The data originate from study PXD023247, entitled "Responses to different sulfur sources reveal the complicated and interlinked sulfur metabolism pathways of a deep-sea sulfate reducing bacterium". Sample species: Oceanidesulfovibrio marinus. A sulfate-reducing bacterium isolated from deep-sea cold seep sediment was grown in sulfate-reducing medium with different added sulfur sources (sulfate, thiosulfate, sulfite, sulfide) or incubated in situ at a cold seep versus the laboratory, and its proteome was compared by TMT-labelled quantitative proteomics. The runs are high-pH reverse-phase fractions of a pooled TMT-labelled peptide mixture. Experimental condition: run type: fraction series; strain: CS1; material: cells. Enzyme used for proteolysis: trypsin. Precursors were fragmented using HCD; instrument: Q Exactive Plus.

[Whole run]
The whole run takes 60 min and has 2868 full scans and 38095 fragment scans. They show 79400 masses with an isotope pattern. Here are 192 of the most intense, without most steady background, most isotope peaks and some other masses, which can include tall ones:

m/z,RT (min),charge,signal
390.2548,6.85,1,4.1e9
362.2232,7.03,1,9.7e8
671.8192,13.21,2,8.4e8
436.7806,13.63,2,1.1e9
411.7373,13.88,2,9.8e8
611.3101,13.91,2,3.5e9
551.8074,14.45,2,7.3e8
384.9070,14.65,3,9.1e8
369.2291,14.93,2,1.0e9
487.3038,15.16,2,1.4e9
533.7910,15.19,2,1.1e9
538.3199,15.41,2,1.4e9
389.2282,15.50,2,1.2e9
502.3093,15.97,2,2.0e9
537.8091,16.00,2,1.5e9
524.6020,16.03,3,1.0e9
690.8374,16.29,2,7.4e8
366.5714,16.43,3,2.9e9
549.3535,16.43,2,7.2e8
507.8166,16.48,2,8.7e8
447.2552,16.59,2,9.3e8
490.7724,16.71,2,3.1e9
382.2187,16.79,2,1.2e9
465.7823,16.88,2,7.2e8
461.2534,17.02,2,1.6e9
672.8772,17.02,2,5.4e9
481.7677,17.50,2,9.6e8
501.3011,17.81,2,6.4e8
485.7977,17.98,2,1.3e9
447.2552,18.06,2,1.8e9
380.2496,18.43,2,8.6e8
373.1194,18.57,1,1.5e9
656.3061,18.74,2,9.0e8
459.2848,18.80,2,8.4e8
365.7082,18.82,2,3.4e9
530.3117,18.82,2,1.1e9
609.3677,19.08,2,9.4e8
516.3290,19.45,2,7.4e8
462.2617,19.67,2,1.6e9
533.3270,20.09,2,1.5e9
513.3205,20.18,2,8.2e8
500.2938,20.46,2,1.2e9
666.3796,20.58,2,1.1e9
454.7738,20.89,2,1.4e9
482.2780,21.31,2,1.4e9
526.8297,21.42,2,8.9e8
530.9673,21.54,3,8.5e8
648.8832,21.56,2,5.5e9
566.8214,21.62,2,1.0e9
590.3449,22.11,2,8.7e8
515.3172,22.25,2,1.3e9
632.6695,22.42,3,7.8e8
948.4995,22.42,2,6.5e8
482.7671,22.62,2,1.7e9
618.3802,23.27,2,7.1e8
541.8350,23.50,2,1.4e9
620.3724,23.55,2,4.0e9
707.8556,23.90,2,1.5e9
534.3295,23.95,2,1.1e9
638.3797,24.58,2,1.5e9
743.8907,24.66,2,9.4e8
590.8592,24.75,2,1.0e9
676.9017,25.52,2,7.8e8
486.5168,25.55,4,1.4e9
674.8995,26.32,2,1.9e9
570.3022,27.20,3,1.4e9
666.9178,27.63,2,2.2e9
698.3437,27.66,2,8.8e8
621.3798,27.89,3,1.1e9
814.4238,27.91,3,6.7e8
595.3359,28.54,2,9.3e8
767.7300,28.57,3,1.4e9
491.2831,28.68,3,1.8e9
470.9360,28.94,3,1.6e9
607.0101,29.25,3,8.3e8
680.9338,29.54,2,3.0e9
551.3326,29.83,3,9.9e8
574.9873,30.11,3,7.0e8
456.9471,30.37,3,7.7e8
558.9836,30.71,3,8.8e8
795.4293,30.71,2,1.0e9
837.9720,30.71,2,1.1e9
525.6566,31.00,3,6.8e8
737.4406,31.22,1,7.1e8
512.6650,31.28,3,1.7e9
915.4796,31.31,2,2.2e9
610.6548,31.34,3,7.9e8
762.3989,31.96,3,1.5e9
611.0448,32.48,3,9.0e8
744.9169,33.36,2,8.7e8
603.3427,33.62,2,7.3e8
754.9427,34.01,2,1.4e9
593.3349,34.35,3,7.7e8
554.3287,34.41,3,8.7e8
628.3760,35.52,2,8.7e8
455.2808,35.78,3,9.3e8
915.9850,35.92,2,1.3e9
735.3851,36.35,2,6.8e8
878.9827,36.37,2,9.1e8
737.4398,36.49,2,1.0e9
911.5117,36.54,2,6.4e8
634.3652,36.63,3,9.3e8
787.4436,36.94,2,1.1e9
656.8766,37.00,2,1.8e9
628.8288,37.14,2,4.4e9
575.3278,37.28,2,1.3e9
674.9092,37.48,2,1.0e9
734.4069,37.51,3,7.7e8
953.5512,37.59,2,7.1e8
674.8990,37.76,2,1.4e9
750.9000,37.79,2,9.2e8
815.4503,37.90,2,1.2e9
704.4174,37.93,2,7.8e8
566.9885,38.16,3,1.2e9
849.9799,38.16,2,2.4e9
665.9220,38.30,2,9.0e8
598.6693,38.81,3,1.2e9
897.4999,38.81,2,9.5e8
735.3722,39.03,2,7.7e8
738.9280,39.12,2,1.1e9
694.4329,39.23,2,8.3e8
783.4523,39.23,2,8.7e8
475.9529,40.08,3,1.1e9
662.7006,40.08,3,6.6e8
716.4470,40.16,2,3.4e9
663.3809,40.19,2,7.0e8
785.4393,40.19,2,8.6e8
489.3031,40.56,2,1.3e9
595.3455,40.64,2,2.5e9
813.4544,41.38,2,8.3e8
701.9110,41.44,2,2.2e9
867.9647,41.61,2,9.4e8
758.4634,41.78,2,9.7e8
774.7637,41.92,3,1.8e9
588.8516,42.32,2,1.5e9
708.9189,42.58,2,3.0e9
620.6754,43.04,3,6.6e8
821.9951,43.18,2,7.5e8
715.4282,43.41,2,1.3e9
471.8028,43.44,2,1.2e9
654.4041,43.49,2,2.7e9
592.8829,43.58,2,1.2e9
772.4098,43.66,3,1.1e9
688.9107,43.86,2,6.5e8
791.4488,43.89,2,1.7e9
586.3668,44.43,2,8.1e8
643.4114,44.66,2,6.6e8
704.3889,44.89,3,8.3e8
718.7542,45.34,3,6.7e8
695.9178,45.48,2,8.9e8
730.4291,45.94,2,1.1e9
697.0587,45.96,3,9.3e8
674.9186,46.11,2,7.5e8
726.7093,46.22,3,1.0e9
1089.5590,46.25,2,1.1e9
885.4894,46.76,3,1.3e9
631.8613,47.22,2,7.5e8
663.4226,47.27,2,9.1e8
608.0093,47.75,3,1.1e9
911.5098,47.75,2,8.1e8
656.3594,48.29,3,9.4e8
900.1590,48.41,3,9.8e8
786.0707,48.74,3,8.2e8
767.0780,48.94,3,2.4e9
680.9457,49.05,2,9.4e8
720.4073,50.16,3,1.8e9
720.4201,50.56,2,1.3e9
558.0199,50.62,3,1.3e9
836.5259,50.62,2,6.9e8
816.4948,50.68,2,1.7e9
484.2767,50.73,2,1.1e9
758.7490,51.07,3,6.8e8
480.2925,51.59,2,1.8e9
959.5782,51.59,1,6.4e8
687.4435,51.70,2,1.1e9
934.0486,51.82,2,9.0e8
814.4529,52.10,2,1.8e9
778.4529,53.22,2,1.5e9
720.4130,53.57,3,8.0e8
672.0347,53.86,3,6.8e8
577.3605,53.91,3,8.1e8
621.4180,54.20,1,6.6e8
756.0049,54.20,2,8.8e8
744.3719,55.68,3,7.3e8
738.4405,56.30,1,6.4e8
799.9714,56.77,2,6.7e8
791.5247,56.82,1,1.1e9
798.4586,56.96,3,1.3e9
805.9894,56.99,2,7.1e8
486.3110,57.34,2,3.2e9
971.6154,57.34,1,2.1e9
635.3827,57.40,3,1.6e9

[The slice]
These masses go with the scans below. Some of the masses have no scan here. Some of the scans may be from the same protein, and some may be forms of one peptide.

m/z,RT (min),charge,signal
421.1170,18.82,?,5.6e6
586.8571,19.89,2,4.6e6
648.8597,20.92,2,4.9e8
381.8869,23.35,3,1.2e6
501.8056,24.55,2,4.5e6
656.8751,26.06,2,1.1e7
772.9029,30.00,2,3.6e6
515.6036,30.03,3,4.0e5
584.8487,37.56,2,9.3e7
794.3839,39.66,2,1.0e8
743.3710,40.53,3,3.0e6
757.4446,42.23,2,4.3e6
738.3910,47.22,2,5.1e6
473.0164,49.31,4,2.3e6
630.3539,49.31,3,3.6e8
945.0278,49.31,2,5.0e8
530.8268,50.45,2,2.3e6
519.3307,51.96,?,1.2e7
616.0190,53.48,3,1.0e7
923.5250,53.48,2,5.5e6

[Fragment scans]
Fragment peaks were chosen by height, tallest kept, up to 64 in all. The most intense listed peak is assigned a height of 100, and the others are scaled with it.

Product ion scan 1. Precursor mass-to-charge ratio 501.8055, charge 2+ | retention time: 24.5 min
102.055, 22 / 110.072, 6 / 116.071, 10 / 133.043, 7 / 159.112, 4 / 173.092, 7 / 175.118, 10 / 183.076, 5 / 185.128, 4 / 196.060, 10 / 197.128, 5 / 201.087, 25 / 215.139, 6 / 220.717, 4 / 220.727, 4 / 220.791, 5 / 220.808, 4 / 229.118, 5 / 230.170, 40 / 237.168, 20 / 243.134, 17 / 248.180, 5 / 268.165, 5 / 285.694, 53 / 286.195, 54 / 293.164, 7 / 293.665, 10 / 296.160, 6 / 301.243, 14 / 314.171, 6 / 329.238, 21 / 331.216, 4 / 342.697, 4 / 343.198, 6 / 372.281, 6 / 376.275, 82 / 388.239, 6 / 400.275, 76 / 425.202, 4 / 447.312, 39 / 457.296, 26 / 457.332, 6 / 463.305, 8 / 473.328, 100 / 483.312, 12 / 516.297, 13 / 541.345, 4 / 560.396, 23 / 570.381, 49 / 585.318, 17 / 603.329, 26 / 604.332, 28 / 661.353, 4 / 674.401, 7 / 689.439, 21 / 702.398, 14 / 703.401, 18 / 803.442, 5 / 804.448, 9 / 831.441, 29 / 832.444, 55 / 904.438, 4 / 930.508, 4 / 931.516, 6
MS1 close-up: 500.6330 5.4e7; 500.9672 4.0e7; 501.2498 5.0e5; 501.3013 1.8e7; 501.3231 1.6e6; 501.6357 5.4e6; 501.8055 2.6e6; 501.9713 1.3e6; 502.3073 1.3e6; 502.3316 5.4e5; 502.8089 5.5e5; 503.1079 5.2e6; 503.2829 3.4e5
Annotation: 376.275 (y(1)) | 447.312 (y(2)) | 560.396 (y(3)) | 689.439 (y(4)) | 201.087 (b(2)) | 314.171 (b(3)) | 183.076 (b(2)-H2O) | 296.160 (b(3)-H2O) | 425.202 (b(4)-H2O) | 102.055 (a(1)) | 173.092 (a(2)) | 230.170 (whole tag)
Peptide: EAIELAK(+229.16)
Certainty: 98%

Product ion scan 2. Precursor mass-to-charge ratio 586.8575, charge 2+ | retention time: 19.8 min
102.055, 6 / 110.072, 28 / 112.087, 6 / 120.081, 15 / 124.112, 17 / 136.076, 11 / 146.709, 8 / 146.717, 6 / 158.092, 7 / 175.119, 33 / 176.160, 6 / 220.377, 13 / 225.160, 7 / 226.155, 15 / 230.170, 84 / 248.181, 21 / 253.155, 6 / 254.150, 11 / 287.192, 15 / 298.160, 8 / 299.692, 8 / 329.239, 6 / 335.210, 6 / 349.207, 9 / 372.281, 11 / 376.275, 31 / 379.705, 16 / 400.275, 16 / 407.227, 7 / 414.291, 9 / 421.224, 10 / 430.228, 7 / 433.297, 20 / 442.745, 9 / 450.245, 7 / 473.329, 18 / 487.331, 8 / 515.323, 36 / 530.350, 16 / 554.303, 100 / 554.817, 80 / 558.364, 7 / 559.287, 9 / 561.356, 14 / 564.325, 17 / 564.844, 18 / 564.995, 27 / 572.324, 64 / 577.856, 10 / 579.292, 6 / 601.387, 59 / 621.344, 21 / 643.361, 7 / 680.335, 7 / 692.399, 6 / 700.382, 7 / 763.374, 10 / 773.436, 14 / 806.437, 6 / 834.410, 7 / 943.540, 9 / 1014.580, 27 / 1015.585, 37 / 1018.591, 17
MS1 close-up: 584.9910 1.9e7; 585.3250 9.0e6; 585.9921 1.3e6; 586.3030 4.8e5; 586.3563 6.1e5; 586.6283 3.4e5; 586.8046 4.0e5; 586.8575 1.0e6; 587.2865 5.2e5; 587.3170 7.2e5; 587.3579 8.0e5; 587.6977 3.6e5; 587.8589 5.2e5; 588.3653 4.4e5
Annotation: 376.275 (y(1)) | 433.297 (y(2)) | 530.350 (y(3)) | 773.436 (y(5)) | 287.192 (b(1)) | 400.275 (b(2)) | 643.361 (b(4)) | 372.281 (a(2)) | 577.856 (precursor-H2O(2+)) | 102.055 (imm E) | 230.170 (whole tag)
Peptide: (+229.16)-GLNEPGK(+229.16)
Certainty: 25%
Next best: (+229.16)-GNLEPGK(+229.16) - 25%; something else - 50%
The order of two neighbouring residues is in doubt.

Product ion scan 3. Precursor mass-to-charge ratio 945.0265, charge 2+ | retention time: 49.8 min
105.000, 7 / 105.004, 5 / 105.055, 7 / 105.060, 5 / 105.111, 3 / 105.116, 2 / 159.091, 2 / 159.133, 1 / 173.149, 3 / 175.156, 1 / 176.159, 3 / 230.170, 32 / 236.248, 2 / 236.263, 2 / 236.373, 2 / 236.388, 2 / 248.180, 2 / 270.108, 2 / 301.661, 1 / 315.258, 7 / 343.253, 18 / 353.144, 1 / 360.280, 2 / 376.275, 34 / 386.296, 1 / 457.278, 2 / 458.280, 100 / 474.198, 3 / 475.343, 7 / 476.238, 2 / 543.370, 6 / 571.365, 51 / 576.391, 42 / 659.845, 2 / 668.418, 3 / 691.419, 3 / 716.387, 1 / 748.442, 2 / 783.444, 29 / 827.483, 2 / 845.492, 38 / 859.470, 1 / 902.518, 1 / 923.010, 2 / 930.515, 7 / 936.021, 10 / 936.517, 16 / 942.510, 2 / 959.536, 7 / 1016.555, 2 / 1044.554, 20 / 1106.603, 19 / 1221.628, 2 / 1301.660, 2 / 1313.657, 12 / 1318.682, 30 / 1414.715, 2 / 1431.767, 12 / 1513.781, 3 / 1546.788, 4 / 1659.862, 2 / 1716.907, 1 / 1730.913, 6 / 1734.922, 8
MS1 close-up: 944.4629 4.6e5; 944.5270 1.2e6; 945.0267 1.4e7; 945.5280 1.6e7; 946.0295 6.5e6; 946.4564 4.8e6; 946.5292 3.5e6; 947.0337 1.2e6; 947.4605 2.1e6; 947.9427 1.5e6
Annotation: 376.275 (y(1)) | 475.343 (y(2)) | 576.391 (y(3)) | 691.419 (y(4)) | 748.442 (y(5)) | 845.492 (y(6)) | 959.536 (y(7)) | 1106.603 (y(8)) | 1221.628 (y(9)) | 1318.682 (y(10)) | 659.845 (y(10)(2+)) | 1431.767 (y(11)) | 716.387 (y(11)(2+)) | 1546.788 (y(12)) | 343.253 (b(1)) | 458.280 (b(2)) | 571.365 (b(3)) | 668.418 (b(4)) | 783.444 (b(5)) | 930.515 (b(6)) | 1044.554 (b(7)) | 1313.657 (b(10)) | 1414.715 (b(11)) | 1513.781 (b(12)) | 827.483 (y(6)-H2O) | 942.510 (y(7)-NH3) | 1301.660 (y(10)-NH3) | 315.258 (a(1)) | 543.370 (a(3)) | 902.518 (a(6)) | 1016.555 (a(7)) | 936.021 (precursor-H2O(2+)) | 936.517 (precursor-NH3(2+)) | 270.108 (int. PGD) | 474.198 (int. PDFN) | 230.170 (whole tag)
Peptide: (+229.16)-LDLPDFNPGDTVK(+229.16)
Certainty: 99%

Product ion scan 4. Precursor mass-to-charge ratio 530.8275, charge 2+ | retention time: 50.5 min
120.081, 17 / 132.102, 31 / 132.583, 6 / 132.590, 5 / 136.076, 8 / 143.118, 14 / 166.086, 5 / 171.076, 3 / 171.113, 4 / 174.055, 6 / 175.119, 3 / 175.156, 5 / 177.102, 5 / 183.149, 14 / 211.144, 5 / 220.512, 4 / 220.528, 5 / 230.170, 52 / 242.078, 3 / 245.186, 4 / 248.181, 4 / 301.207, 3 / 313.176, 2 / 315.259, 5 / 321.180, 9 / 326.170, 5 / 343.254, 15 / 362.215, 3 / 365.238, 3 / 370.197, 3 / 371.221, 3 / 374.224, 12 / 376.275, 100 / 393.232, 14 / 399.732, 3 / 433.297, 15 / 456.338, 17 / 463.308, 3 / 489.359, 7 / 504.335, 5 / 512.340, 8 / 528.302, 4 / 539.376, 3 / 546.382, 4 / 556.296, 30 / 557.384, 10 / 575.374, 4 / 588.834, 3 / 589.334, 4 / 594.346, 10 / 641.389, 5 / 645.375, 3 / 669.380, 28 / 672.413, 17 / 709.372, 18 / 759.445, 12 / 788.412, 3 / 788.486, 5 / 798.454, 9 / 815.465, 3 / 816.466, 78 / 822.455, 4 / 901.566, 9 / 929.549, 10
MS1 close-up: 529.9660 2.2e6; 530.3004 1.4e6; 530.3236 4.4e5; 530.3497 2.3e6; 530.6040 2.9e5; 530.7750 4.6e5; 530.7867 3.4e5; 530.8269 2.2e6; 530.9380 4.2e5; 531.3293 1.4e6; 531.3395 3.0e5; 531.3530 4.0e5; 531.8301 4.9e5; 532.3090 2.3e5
Annotation: 132.102 (y(1)) | 245.186 (y(2)) | 343.254 (b(1)) | 456.338 (b(2)) | 557.384 (b(3)) | 672.413 (b(4)) | 759.445 (b(5)) | 816.466 (b(6)) | 929.549 (b(7)) | 539.376 (b(3)-H2O) | 798.454 (b(6)-H2O) | 315.259 (a(1)) | 230.170 (whole tag)
Peptide: (+229.16)-ILTDSGII
Certainty: 99%

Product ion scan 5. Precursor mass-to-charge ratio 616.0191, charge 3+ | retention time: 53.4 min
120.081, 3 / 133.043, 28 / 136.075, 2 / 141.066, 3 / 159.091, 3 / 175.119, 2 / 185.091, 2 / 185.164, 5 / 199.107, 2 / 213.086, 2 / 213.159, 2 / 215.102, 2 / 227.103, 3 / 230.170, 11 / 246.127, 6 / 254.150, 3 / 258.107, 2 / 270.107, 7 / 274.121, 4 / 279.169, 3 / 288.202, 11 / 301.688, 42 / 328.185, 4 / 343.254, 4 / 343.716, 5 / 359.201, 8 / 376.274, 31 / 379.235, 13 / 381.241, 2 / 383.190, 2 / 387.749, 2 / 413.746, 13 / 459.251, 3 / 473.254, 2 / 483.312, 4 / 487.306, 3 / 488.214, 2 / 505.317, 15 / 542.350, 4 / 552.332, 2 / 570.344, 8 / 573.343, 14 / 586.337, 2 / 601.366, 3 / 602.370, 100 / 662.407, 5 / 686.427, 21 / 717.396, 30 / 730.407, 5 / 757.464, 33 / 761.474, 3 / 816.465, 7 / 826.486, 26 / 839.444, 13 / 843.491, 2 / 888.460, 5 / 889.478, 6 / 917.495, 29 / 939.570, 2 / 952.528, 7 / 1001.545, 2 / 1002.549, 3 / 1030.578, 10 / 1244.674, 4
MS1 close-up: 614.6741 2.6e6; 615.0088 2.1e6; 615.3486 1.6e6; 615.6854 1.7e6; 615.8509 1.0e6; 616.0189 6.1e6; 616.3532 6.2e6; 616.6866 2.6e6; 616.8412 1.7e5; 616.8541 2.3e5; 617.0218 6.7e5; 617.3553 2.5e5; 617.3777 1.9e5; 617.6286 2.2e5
Annotation: 376.274 (y(1)) | 505.317 (y(2)) | 602.370 (y(3)) | 301.688 (y(3)(2+)) | 717.396 (y(4)) | 359.201 (y(4)(2+)) | 816.465 (y(5)) | 343.254 (b(1)) | 573.343 (b(3)) | 686.427 (b(4)) | 757.464 (b(5)) | 917.495 (b(6)) | 1030.578 (b(7)) | 1244.674 (b(9)) | 487.306 (y(2)-H2O) | 185.091 (int. DP-CO) | 185.164 (int. LV-CO) | 199.107 (int. PE-CO) | 213.086 (int. DP) | 213.159 (int. LV) | 215.102 (int. VD) | 227.103 (int. PE) | 246.127 (int. C(+57.02)L-CO) | 274.121 (int. C(+57.02)L) | 328.185 (int. LVD) | 488.214 (int. C(+57.02)LVD) | 133.043 (imm C(cam)) | 230.170 (whole tag)
Peptide: (+229.16)-ITELAC(+57.02)LVDPEK(+229.16)
Certainty: 99%

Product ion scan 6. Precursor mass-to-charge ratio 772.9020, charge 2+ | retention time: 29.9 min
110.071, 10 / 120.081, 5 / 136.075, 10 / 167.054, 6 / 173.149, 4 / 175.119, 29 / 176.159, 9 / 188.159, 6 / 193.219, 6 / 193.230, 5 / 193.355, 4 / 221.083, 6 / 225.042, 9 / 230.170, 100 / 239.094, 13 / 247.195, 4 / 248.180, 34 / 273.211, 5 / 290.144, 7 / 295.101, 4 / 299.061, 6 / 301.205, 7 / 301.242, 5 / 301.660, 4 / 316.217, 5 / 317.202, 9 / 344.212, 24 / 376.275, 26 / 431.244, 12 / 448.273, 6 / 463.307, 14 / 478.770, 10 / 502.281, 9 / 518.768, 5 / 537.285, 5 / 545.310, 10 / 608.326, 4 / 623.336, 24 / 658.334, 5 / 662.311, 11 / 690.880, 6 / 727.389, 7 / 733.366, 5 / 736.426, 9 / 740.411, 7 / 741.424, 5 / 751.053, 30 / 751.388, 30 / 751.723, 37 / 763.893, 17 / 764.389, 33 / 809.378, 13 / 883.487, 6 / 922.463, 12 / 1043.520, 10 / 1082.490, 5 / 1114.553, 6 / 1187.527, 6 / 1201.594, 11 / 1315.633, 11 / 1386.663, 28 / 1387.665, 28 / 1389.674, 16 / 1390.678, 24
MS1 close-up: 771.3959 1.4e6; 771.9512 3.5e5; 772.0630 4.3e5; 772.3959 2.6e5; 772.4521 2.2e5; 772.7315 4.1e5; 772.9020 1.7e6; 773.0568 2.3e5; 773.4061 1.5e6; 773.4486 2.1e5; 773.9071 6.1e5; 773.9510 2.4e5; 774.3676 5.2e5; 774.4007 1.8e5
Annotation: 376.275 (y(1)) | 463.307 (y(2)) | 623.336 (y(3)) | 736.426 (y(4)) | 883.487 (y(5)) | 1043.520 (y(6)) | 1114.553 (y(7)) | 1201.594 (y(8)) | 344.212 (b(1)) | 431.244 (b(2)) | 502.281 (b(3)) | 662.311 (b(4)) | 809.378 (b(5)) | 922.463 (b(6)) | 1082.490 (b(7)) | 316.217 (a(1)) | 763.893 (precursor-H2O(2+)) | 764.389 (precursor-NH3(2+)) | 120.081 (imm F) | 230.170 (whole tag)
Peptide: (+229.16)-NSAC(+57.02)FLC(+57.02)SK(+229.16)
Certainty: 99%

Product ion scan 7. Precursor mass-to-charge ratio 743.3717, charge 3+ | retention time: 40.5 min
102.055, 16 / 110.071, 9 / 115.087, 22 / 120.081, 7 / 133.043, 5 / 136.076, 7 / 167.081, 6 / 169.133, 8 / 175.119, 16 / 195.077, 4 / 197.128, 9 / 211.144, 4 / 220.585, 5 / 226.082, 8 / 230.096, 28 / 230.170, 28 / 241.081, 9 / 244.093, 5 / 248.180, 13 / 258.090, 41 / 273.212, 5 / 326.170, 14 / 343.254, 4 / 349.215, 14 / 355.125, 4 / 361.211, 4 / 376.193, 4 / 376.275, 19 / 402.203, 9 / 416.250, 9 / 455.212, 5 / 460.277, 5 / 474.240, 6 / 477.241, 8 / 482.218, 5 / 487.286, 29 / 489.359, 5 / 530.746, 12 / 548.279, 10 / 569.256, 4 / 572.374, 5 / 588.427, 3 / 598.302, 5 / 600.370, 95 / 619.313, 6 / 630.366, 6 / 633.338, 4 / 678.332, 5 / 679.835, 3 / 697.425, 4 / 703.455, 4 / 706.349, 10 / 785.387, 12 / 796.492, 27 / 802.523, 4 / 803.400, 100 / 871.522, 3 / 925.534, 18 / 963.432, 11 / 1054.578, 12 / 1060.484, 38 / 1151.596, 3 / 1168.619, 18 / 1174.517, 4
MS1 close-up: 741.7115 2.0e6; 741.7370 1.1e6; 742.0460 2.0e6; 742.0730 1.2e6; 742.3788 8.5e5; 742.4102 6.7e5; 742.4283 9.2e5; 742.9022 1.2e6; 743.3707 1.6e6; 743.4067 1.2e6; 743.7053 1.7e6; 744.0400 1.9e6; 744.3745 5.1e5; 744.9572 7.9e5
Annotation: 175.119 (y(1)) | 376.193 (y(3)) | 477.241 (y(4)) | 548.279 (y(5)) | 619.313 (y(6)) | 706.349 (y(7)) | 803.400 (y(8)) | 402.203 (y(8)(2+)) | 963.432 (y(9)) | 482.218 (y(9)(2+)) | 1060.484 (y(10)) | 530.746 (y(10)(2+)) | 1174.517 (y(11)) | 416.250 (b(1)) | 487.286 (b(2)) | 600.370 (b(3)) | 697.425 (b(4)) | 796.492 (b(5)) | 925.534 (b(6)) | 1054.578 (b(7)) | 1168.619 (b(8)) | 785.387 (y(8)-H2O) | 1151.596 (b(8)-NH3) | 572.374 (a(3)) | 169.133 (int. PV-CO) | 197.128 (int. PV) | 211.144 (int. LP) | 226.082 (int. EN-H2O) | 230.096 (int. PC(+57.02)-CO) | 244.093 (int. EN) | 258.090 (int. PC(+57.02)) | 326.170 (int. PVE) | 455.212 (int. PVEE) | 569.256 (int. PVEEN) | 102.055 (imm E) | 133.043 (imm C(cam)) | 230.170 (whole tag)
Peptide: (+229.16)-WALPVEENPC(+57.02)PSAATSNR
Certainty: 99%

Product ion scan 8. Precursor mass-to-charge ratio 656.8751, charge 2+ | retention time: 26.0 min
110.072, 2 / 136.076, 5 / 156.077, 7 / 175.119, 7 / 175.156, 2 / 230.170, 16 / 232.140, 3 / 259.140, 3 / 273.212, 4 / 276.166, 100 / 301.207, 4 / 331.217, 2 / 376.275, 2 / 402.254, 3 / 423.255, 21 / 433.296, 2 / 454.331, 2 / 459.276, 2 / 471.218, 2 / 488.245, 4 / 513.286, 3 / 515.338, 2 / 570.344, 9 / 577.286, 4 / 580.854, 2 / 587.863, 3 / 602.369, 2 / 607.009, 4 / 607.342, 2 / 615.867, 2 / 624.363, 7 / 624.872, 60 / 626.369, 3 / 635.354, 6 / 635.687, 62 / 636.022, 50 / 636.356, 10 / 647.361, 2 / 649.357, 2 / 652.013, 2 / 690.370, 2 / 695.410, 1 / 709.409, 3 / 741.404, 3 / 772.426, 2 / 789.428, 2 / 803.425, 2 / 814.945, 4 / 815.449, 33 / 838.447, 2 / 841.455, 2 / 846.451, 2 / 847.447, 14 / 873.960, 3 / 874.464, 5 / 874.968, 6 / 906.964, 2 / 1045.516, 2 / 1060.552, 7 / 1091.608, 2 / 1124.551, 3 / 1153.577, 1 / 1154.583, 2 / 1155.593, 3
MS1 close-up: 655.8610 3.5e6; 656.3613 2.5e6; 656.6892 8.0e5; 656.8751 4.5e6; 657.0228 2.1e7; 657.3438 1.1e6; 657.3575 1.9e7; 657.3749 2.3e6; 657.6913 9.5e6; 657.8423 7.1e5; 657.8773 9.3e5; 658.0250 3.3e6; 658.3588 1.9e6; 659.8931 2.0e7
Annotation: 376.275 (y(1)) | 433.296 (y(2)) | 331.217 (b(1)) | 402.254 (b(2)) | 515.338 (b(3)) | 602.369 (b(4)) | 624.872 (precursor-CH4SO(2+)) | 230.170 (whole tag)
Peptide: (+229.16)-TALSMM(+15.99)GK(+229.16)
Certainty: 45%
Next best: (+229.16)-TALSM(+15.99)MGK(+229.16) - 45%
The site of the modification is ambiguous.
Likely also present: (+229.16)-AM(+15.99)ELYGVDK(+229.16)PDTR/3 at m/z 657.02, with 175.119 (y(1)) | 276.166 (y(2)) | 488.245 (y(4)) | 577.286 (b(3)) | 690.370 (b(4)) | 1124.551 (b(8))

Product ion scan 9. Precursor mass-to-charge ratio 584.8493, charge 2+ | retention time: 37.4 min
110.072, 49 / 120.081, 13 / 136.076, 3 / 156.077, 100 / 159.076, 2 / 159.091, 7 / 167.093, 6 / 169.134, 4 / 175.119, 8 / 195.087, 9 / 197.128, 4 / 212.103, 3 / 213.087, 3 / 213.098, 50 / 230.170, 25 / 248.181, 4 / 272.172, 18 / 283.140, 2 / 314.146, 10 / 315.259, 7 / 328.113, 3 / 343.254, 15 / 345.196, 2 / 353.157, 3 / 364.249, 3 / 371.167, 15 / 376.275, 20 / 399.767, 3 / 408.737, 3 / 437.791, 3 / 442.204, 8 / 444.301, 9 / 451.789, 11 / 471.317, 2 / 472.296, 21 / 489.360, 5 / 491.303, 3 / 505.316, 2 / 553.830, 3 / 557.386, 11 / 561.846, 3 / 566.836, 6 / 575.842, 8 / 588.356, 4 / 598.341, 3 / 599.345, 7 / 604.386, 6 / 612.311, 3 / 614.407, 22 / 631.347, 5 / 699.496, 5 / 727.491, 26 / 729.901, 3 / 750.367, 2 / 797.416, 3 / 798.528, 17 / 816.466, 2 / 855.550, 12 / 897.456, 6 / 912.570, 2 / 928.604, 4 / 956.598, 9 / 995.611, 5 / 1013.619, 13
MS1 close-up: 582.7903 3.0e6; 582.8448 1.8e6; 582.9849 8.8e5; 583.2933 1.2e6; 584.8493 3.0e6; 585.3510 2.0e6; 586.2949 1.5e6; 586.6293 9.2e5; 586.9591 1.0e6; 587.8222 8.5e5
Annotation: 156.077 (y(1)) | 213.098 (y(2)) | 314.146 (y(3)) | 371.167 (y(4)) | 442.204 (y(5)) | 612.311 (y(7)) | 343.254 (b(1)) | 444.301 (b(2)) | 557.386 (b(3)) | 614.407 (b(4)) | 727.491 (b(5)) | 798.528 (b(6)) | 855.550 (b(7)) | 956.598 (b(8)) | 1013.619 (b(9)) | 195.087 (y(2)-H2O) | 353.157 (y(4)-H2O) | 995.611 (b(9)-H2O) | 315.259 (a(1)) | 699.496 (a(5)) | 928.604 (a(8)) | 575.842 (precursor-H2O(2+)) | 159.076 (int. GT) | 110.072 (imm H) | 230.170 (whole tag)
Peptide: (+229.16)-ITLGLAGTGH
Certainty: 99%

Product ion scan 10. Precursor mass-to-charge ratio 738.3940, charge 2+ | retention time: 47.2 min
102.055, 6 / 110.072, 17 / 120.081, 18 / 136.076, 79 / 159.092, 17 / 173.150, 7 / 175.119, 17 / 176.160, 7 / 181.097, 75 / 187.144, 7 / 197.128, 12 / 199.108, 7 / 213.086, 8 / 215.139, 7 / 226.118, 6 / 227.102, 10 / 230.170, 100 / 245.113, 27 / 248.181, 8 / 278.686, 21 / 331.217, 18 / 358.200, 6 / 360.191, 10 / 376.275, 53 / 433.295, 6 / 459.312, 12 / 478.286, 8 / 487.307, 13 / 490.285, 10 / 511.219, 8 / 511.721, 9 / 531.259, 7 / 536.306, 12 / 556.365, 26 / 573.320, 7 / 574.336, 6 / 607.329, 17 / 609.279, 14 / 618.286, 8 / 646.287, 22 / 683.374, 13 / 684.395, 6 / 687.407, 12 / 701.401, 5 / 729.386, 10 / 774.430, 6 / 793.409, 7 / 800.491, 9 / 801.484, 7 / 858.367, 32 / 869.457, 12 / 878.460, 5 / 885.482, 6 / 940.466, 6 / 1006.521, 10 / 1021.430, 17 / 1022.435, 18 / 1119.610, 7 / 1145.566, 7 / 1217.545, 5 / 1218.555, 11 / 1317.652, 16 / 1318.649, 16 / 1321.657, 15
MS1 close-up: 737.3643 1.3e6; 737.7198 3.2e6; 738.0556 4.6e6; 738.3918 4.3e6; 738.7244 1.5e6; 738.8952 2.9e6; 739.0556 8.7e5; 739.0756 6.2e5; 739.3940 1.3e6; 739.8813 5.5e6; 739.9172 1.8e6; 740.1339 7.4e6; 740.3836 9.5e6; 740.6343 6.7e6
Annotation: 376.275 (y(1)) | 536.306 (y(2)) | 683.374 (y(3)) | 869.457 (y(4)) | 1145.566 (y(6)) | 331.217 (b(1)) | 478.286 (b(2)) | 607.329 (b(3)) | 793.409 (b(4)) | 729.386 (precursor-H2O(2+)) | 102.055 (imm E) | 120.081 (imm F) | 159.092 (imm W) | 230.170 (whole tag)
Peptide: (+229.16)-TFEWFC(+57.02)K(+229.16)
Certainty: 99%

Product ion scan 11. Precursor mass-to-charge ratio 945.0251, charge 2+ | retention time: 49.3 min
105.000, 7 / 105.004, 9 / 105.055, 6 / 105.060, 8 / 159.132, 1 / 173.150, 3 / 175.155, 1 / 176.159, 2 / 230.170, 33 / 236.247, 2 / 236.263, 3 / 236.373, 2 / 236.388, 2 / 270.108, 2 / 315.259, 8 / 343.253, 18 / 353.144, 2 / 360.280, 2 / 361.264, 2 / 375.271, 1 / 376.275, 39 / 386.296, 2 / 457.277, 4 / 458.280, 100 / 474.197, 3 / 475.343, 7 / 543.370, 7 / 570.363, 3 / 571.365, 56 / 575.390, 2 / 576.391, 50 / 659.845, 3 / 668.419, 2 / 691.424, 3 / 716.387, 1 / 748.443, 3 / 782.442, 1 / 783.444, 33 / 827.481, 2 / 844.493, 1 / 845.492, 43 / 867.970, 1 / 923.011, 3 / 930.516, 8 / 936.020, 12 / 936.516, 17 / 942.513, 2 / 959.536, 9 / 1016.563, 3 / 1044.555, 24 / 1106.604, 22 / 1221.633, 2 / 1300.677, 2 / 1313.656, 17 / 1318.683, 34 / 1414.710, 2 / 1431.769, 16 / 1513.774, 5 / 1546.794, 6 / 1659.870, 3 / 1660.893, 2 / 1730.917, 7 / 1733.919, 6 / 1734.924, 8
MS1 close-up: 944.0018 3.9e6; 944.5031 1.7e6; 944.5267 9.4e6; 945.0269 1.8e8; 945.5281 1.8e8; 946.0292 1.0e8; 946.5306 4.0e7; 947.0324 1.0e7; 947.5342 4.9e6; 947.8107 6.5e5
Same precursor as scan 3. Recurring here: that scan's y(7), y(8), y(9), y(10), y(10)(2+), y(11), y(11)(2+) and y(12).
Annotation: 376.275 (y(1)) | 475.343 (y(2)) | 576.391 (y(3)) | 691.424 (y(4)) | 748.443 (y(5)) | 845.492 (y(6)) | 959.536 (y(7)) | 1106.604 (y(8)) | 1221.633 (y(9)) | 1318.683 (y(10)) | 659.845 (y(10)(2+)) | 1431.769 (y(11)) | 716.387 (y(11)(2+)) | 1546.794 (y(12)) | 343.253 (b(1)) | 458.280 (b(2)) | 571.365 (b(3)) | 668.419 (b(4)) | 783.444 (b(5)) | 930.516 (b(6)) | 1044.555 (b(7)) | 1313.656 (b(10)) | 1414.710 (b(11)) | 1513.774 (b(12)) | 827.481 (y(6)-H2O) | 942.513 (y(7)-NH3) | 1300.677 (y(10)-H2O) | 315.259 (a(1)) | 543.370 (a(3)) | 1016.563 (a(7)) | 936.020 (precursor-H2O(2+)) | 936.516 (precursor-NH3(2+)) | 270.108 (int. PGD) | 474.197 (int. PDFN) | 230.170 (whole tag)
Peptide: (+229.16)-LDLPDFNPGDTVK(+229.16)
Certainty: 99%

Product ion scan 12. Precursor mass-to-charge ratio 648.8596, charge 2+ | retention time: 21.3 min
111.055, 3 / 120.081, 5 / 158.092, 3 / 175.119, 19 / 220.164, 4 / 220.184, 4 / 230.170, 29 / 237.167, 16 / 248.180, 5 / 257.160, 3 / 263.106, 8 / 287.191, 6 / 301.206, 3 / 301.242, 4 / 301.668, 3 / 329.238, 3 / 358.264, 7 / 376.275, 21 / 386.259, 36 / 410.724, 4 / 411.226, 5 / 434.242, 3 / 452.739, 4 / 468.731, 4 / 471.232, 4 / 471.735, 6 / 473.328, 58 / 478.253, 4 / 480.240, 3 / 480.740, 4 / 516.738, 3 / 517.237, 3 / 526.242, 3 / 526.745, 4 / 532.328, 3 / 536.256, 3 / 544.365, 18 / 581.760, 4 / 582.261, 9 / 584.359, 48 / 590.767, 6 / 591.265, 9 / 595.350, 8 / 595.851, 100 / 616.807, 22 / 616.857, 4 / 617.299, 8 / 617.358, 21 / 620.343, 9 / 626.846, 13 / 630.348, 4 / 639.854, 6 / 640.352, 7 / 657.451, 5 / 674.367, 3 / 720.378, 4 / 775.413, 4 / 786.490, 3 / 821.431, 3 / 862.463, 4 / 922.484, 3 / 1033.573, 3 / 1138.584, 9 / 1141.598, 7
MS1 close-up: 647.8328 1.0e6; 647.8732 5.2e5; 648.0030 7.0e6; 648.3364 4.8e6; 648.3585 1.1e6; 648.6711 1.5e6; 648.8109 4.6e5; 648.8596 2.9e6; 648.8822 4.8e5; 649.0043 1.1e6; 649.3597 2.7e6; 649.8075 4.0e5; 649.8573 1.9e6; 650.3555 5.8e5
Annotation: 175.119 (y(1)) | 287.191 (b(1)) | 674.367 (b(5)) | 775.413 (b(6)) | 922.484 (b(7)) | 158.092 (y(1)-NH3) | 257.160 (y(2)-NH3) | 639.854 (precursor-H2O(2+)) | 120.081 (imm F) | 230.170 (whole tag) | 640.352 (precursor-H2O(2+) 13C)
Peptide: (+229.16)-GTTNATFTVR
Certainty: 90%

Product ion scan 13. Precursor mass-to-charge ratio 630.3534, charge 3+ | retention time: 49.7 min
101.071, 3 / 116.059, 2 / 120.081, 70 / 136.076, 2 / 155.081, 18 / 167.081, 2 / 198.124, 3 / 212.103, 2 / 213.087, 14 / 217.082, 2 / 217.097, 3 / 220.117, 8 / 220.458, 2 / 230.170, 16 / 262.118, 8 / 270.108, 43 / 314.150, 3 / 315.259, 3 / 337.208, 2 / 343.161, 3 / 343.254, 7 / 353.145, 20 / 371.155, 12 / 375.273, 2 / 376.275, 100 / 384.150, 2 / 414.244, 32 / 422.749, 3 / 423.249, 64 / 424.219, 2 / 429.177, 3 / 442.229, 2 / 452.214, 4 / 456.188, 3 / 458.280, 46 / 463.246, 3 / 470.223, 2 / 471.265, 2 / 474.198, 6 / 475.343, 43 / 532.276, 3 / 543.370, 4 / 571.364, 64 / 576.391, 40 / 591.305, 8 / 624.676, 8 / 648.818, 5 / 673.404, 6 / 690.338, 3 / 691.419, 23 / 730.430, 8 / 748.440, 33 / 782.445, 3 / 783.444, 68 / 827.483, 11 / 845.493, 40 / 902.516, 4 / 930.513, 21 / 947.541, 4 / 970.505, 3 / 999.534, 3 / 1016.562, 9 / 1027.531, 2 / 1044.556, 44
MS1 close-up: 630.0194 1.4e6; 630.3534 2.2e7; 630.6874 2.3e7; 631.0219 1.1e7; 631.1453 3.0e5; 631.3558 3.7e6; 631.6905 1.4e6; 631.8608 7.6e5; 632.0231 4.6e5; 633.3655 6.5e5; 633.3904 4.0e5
The same neutral mass as scan 3, in a different charge state and at about the same time. Recurring here: scan 3's b(6), b(7), y(1), y(2), y(3), y(4), y(5) and y(6).
Annotation: 376.275 (y(1)) | 475.343 (y(2)) | 576.391 (y(3)) | 691.419 (y(4)) | 748.440 (y(5)) | 845.493 (y(6)) | 423.249 (y(6)(2+)) | 343.254 (b(1)) | 458.280 (b(2)) | 571.364 (b(3)) | 783.444 (b(5)) | 930.513 (b(6)) | 1044.556 (b(7)) | 673.404 (y(4)-H2O) | 337.208 (y(4)-H2O(2+)) | 730.430 (y(5)-H2O) | 827.483 (y(6)-H2O) | 414.244 (y(6)-H2O(2+)) | 471.265 (y(7)-H2O(2+)) | 1027.531 (b(7)-NH3) | 315.259 (a(1)) | 543.370 (a(3)) | 902.516 (a(6)) | 1016.562 (a(7)) | 624.676 (precursor-NH3(3+)) | 155.081 (int. PG) | 212.103 (int. NP) | 213.087 (int. PD) | 217.082 (int. DT) | 262.118 (int. FN) | 270.108 (int. PGD) | 371.155 (int. PGDT) | 384.150 (int. NPGD) | 470.223 (int. PGDTV) | 474.198 (int. PDFN) | 120.081 (imm F) | 230.170 (whole tag)
Peptide: (+229.16)-LDLPDFNPGDTVK(+229.16)
Certainty: 99%

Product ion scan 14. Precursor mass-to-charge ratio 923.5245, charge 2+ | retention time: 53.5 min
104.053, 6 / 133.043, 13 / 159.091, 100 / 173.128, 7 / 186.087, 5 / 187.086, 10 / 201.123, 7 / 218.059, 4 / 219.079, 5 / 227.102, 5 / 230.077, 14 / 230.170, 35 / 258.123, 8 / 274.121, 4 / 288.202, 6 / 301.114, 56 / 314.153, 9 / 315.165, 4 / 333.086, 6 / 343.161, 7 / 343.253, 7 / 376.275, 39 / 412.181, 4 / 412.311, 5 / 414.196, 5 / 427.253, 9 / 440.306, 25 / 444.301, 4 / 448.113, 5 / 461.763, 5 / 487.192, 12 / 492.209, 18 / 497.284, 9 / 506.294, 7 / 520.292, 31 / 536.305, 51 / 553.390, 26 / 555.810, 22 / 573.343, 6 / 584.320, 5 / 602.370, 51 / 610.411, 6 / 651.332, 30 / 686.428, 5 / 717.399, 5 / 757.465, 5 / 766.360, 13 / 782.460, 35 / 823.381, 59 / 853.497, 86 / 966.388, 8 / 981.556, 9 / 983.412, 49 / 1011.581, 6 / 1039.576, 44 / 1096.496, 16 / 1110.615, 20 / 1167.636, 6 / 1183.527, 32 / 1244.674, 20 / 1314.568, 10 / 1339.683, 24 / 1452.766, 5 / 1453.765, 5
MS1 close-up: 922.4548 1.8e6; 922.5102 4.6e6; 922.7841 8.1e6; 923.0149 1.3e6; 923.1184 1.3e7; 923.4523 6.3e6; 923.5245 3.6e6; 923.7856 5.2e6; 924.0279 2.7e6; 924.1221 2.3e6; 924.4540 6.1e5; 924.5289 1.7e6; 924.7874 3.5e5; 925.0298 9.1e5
Same neutral mass as scan 5, at another charge and at about the same time. Shared peaks include scan 5's b(1), b(3), b(4), b(5), b(9), y(1), y(3) and y(4).
Annotation: 376.275 (y(1)) | 602.370 (y(3)) | 717.399 (y(4)) | 343.253 (b(1)) | 444.301 (b(2)) | 573.343 (b(3)) | 686.428 (b(4)) | 757.465 (b(5)) | 1244.674 (b(9)) | 1452.766 (b(11)-H2O) | 133.043 (imm C(cam)) | 230.170 (whole tag) | 1453.765 (b(11)-H2O 13C)
Peptide: (+229.16)-ITELAC(+57.02)LVDPEK(+229.16)
Certainty: 90%

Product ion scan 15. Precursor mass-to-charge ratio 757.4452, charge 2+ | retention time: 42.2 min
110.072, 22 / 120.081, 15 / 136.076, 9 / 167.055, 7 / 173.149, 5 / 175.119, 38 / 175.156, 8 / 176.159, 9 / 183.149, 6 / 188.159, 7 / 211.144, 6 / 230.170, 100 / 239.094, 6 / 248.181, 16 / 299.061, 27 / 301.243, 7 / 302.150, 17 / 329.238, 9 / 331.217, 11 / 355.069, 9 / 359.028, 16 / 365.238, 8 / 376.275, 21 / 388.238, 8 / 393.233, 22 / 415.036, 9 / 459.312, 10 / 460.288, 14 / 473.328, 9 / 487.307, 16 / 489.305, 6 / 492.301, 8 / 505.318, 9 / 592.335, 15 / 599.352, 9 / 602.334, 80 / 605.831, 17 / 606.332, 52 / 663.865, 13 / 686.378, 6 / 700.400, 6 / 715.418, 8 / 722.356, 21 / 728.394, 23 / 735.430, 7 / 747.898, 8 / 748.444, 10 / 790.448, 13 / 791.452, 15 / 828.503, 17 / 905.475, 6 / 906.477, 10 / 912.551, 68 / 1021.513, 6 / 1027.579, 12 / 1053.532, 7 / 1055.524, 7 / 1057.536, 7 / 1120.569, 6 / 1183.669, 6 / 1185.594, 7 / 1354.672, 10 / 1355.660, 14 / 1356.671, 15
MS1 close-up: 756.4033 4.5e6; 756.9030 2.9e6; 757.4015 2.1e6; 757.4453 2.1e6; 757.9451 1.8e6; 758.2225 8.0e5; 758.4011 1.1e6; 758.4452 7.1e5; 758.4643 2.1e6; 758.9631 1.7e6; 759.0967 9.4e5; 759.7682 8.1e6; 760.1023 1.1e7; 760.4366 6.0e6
Annotation: 175.119 (y(1)) | 460.288 (y(4)) | 686.378 (y(6)) | 912.551 (y(8)) | 1027.579 (y(9)) | 1183.669 (y(11)) | 592.335 (y(11)(2+)) | 331.217 (b(1)) | 388.238 (b(2)) | 487.307 (b(3)) | 602.334 (b(4)) | 715.418 (b(5)) | 828.503 (b(6)) | 459.312 (a(3)) | 748.444 (precursor-H2O(2+)) | 230.170 (whole tag)
Peptide: (+229.16)-TGVN(+0.98)LLPETLAR
Certainty: 99%

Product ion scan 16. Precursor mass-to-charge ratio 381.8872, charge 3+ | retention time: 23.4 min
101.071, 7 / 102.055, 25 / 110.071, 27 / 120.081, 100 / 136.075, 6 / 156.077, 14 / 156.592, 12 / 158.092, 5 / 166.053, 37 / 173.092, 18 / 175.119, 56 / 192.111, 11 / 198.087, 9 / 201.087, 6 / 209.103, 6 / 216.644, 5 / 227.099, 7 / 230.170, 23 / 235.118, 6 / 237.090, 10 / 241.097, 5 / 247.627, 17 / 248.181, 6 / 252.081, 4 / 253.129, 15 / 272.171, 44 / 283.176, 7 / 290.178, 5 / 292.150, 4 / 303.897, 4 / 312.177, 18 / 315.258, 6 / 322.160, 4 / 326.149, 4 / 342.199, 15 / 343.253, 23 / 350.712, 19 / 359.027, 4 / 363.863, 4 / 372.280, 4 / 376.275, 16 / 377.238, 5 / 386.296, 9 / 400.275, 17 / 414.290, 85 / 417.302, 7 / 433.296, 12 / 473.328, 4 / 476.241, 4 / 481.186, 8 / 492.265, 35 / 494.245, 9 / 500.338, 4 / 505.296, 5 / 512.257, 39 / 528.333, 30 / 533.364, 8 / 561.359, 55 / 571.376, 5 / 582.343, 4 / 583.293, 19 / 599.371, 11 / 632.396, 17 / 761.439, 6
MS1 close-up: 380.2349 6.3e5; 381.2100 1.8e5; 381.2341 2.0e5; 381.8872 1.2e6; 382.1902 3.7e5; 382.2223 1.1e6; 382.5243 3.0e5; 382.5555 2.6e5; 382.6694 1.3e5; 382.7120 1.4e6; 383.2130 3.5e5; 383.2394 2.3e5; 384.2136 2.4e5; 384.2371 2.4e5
Annotation: 175.119 (y(1)) | 312.177 (y(2)) | 156.592 (y(2)(2+)) | 192.111 (y(3)(2+)) | 512.257 (y(4)) | 583.293 (y(5)) | 292.150 (y(5)(2+)) | 343.253 (b(1)) | 414.290 (b(2)) | 561.359 (b(3)) | 632.396 (b(4)) | 761.439 (b(5)) | 158.092 (y(1)-NH3) | 494.245 (y(4)-H2O) | 247.627 (y(4)-H2O(2+)) | 315.258 (a(1)) | 386.296 (a(2)) | 533.364 (a(3)) | 173.092 (int. AE-CO) | 201.087 (int. AE) | 209.103 (int. AH) | 102.055 (imm E) | 110.071 (imm H) | 120.081 (imm F) | 230.170 (whole tag)
Peptide: (+229.16)-LAFAEAHR
Certainty: 99%

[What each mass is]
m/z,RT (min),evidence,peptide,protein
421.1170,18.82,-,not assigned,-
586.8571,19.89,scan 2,(+229.16)-GLNEPGK(+229.16) (only a guess),-
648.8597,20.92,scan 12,(+229.16)-GTTNATFTVR,rplS
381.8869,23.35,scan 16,(+229.16)-LAFAEAHR,Gamma-glutamyltransferase family protein (A0ABX6NM64)
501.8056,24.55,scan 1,EAIELAK(+229.16),dapA
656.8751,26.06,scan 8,(+229.16)-TALSMM(+15.99)GK(+229.16) (site uncertain),dapA
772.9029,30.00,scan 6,(+229.16)-NSAC(+57.02)FLC(+57.02)SK(+229.16),tRNA 2-thiocytidine biosynthesis protein TtcA (A0A6P1ZES8)
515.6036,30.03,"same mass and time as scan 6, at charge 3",(+229.16)-NSAC(+57.02)FLC(+57.02)SK(+229.16),tRNA 2-thiocytidine biosynthesis protein TtcA (A0A6P1ZES8)
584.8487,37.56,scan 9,(+229.16)-ITLGLAGTGH,Gamma-glutamyltransferase family protein (A0ABX6NM64)
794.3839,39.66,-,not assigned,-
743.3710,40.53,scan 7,(+229.16)-WALPVEENPC(+57.02)PSAATSNR,tRNA 2-thiocytidine biosynthesis protein TtcA (A0A6P1ZES8)
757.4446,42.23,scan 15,(+229.16)-TGVN(+0.98)LLPETLAR,dapA
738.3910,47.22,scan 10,(+229.16)-TFEWFC(+57.02)K(+229.16),tRNA 2-thiocytidine biosynthesis protein TtcA (A0A6P1ZES8)
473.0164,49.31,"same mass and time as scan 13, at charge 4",(+229.16)-LDLPDFNPGDTVK(+229.16),rplS
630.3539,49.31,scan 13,(+229.16)-LDLPDFNPGDTVK(+229.16),rplS
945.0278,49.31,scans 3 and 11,(+229.16)-LDLPDFNPGDTVK(+229.16),rplS
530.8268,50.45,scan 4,(+229.16)-ILTDSGII,dapA
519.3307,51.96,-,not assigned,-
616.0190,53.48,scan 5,(+229.16)-ITELAC(+57.02)LVDPEK(+229.16),Gamma-glutamyltransferase family protein (A0ABX6NM64)
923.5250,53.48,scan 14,(+229.16)-ITELAC(+57.02)LVDPEK(+229.16),Gamma-glutamyltransferase family protein (A0ABX6NM64)

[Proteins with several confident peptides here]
- Scans 1, 4, 8 and 15: 4 peptides of 4-hydroxy-tetrahydrodipicolinate synthase (dapA, A0A6P1ZDE2). These scans cover residues 84-90, 139-150, 255-262 and 285-292 of its 292 residues.
- Scans 3, 11, 12 and 13: 2 peptides of Large ribosomal subunit protein bL19 (rplS, A0A6P1ZKP1). These scans cover residues 14-26 and 52-61 of its 119 residues.
- Scans 5, 9, 14 and 16: 3 peptides of Gamma-glutamyltransferase family protein (E8L03_02690, A0ABX6NM64). These scans cover residues 310-317, 338-349 and 503-512 of its 555 residues.
- Scans 6, 7 and 10: 3 peptides of tRNA 2-thiocytidine biosynthesis protein TtcA (DQK91_15760, A0A6P1ZES8). These scans cover residues 110-118, 194-211 and 214-220 of its 249 residues.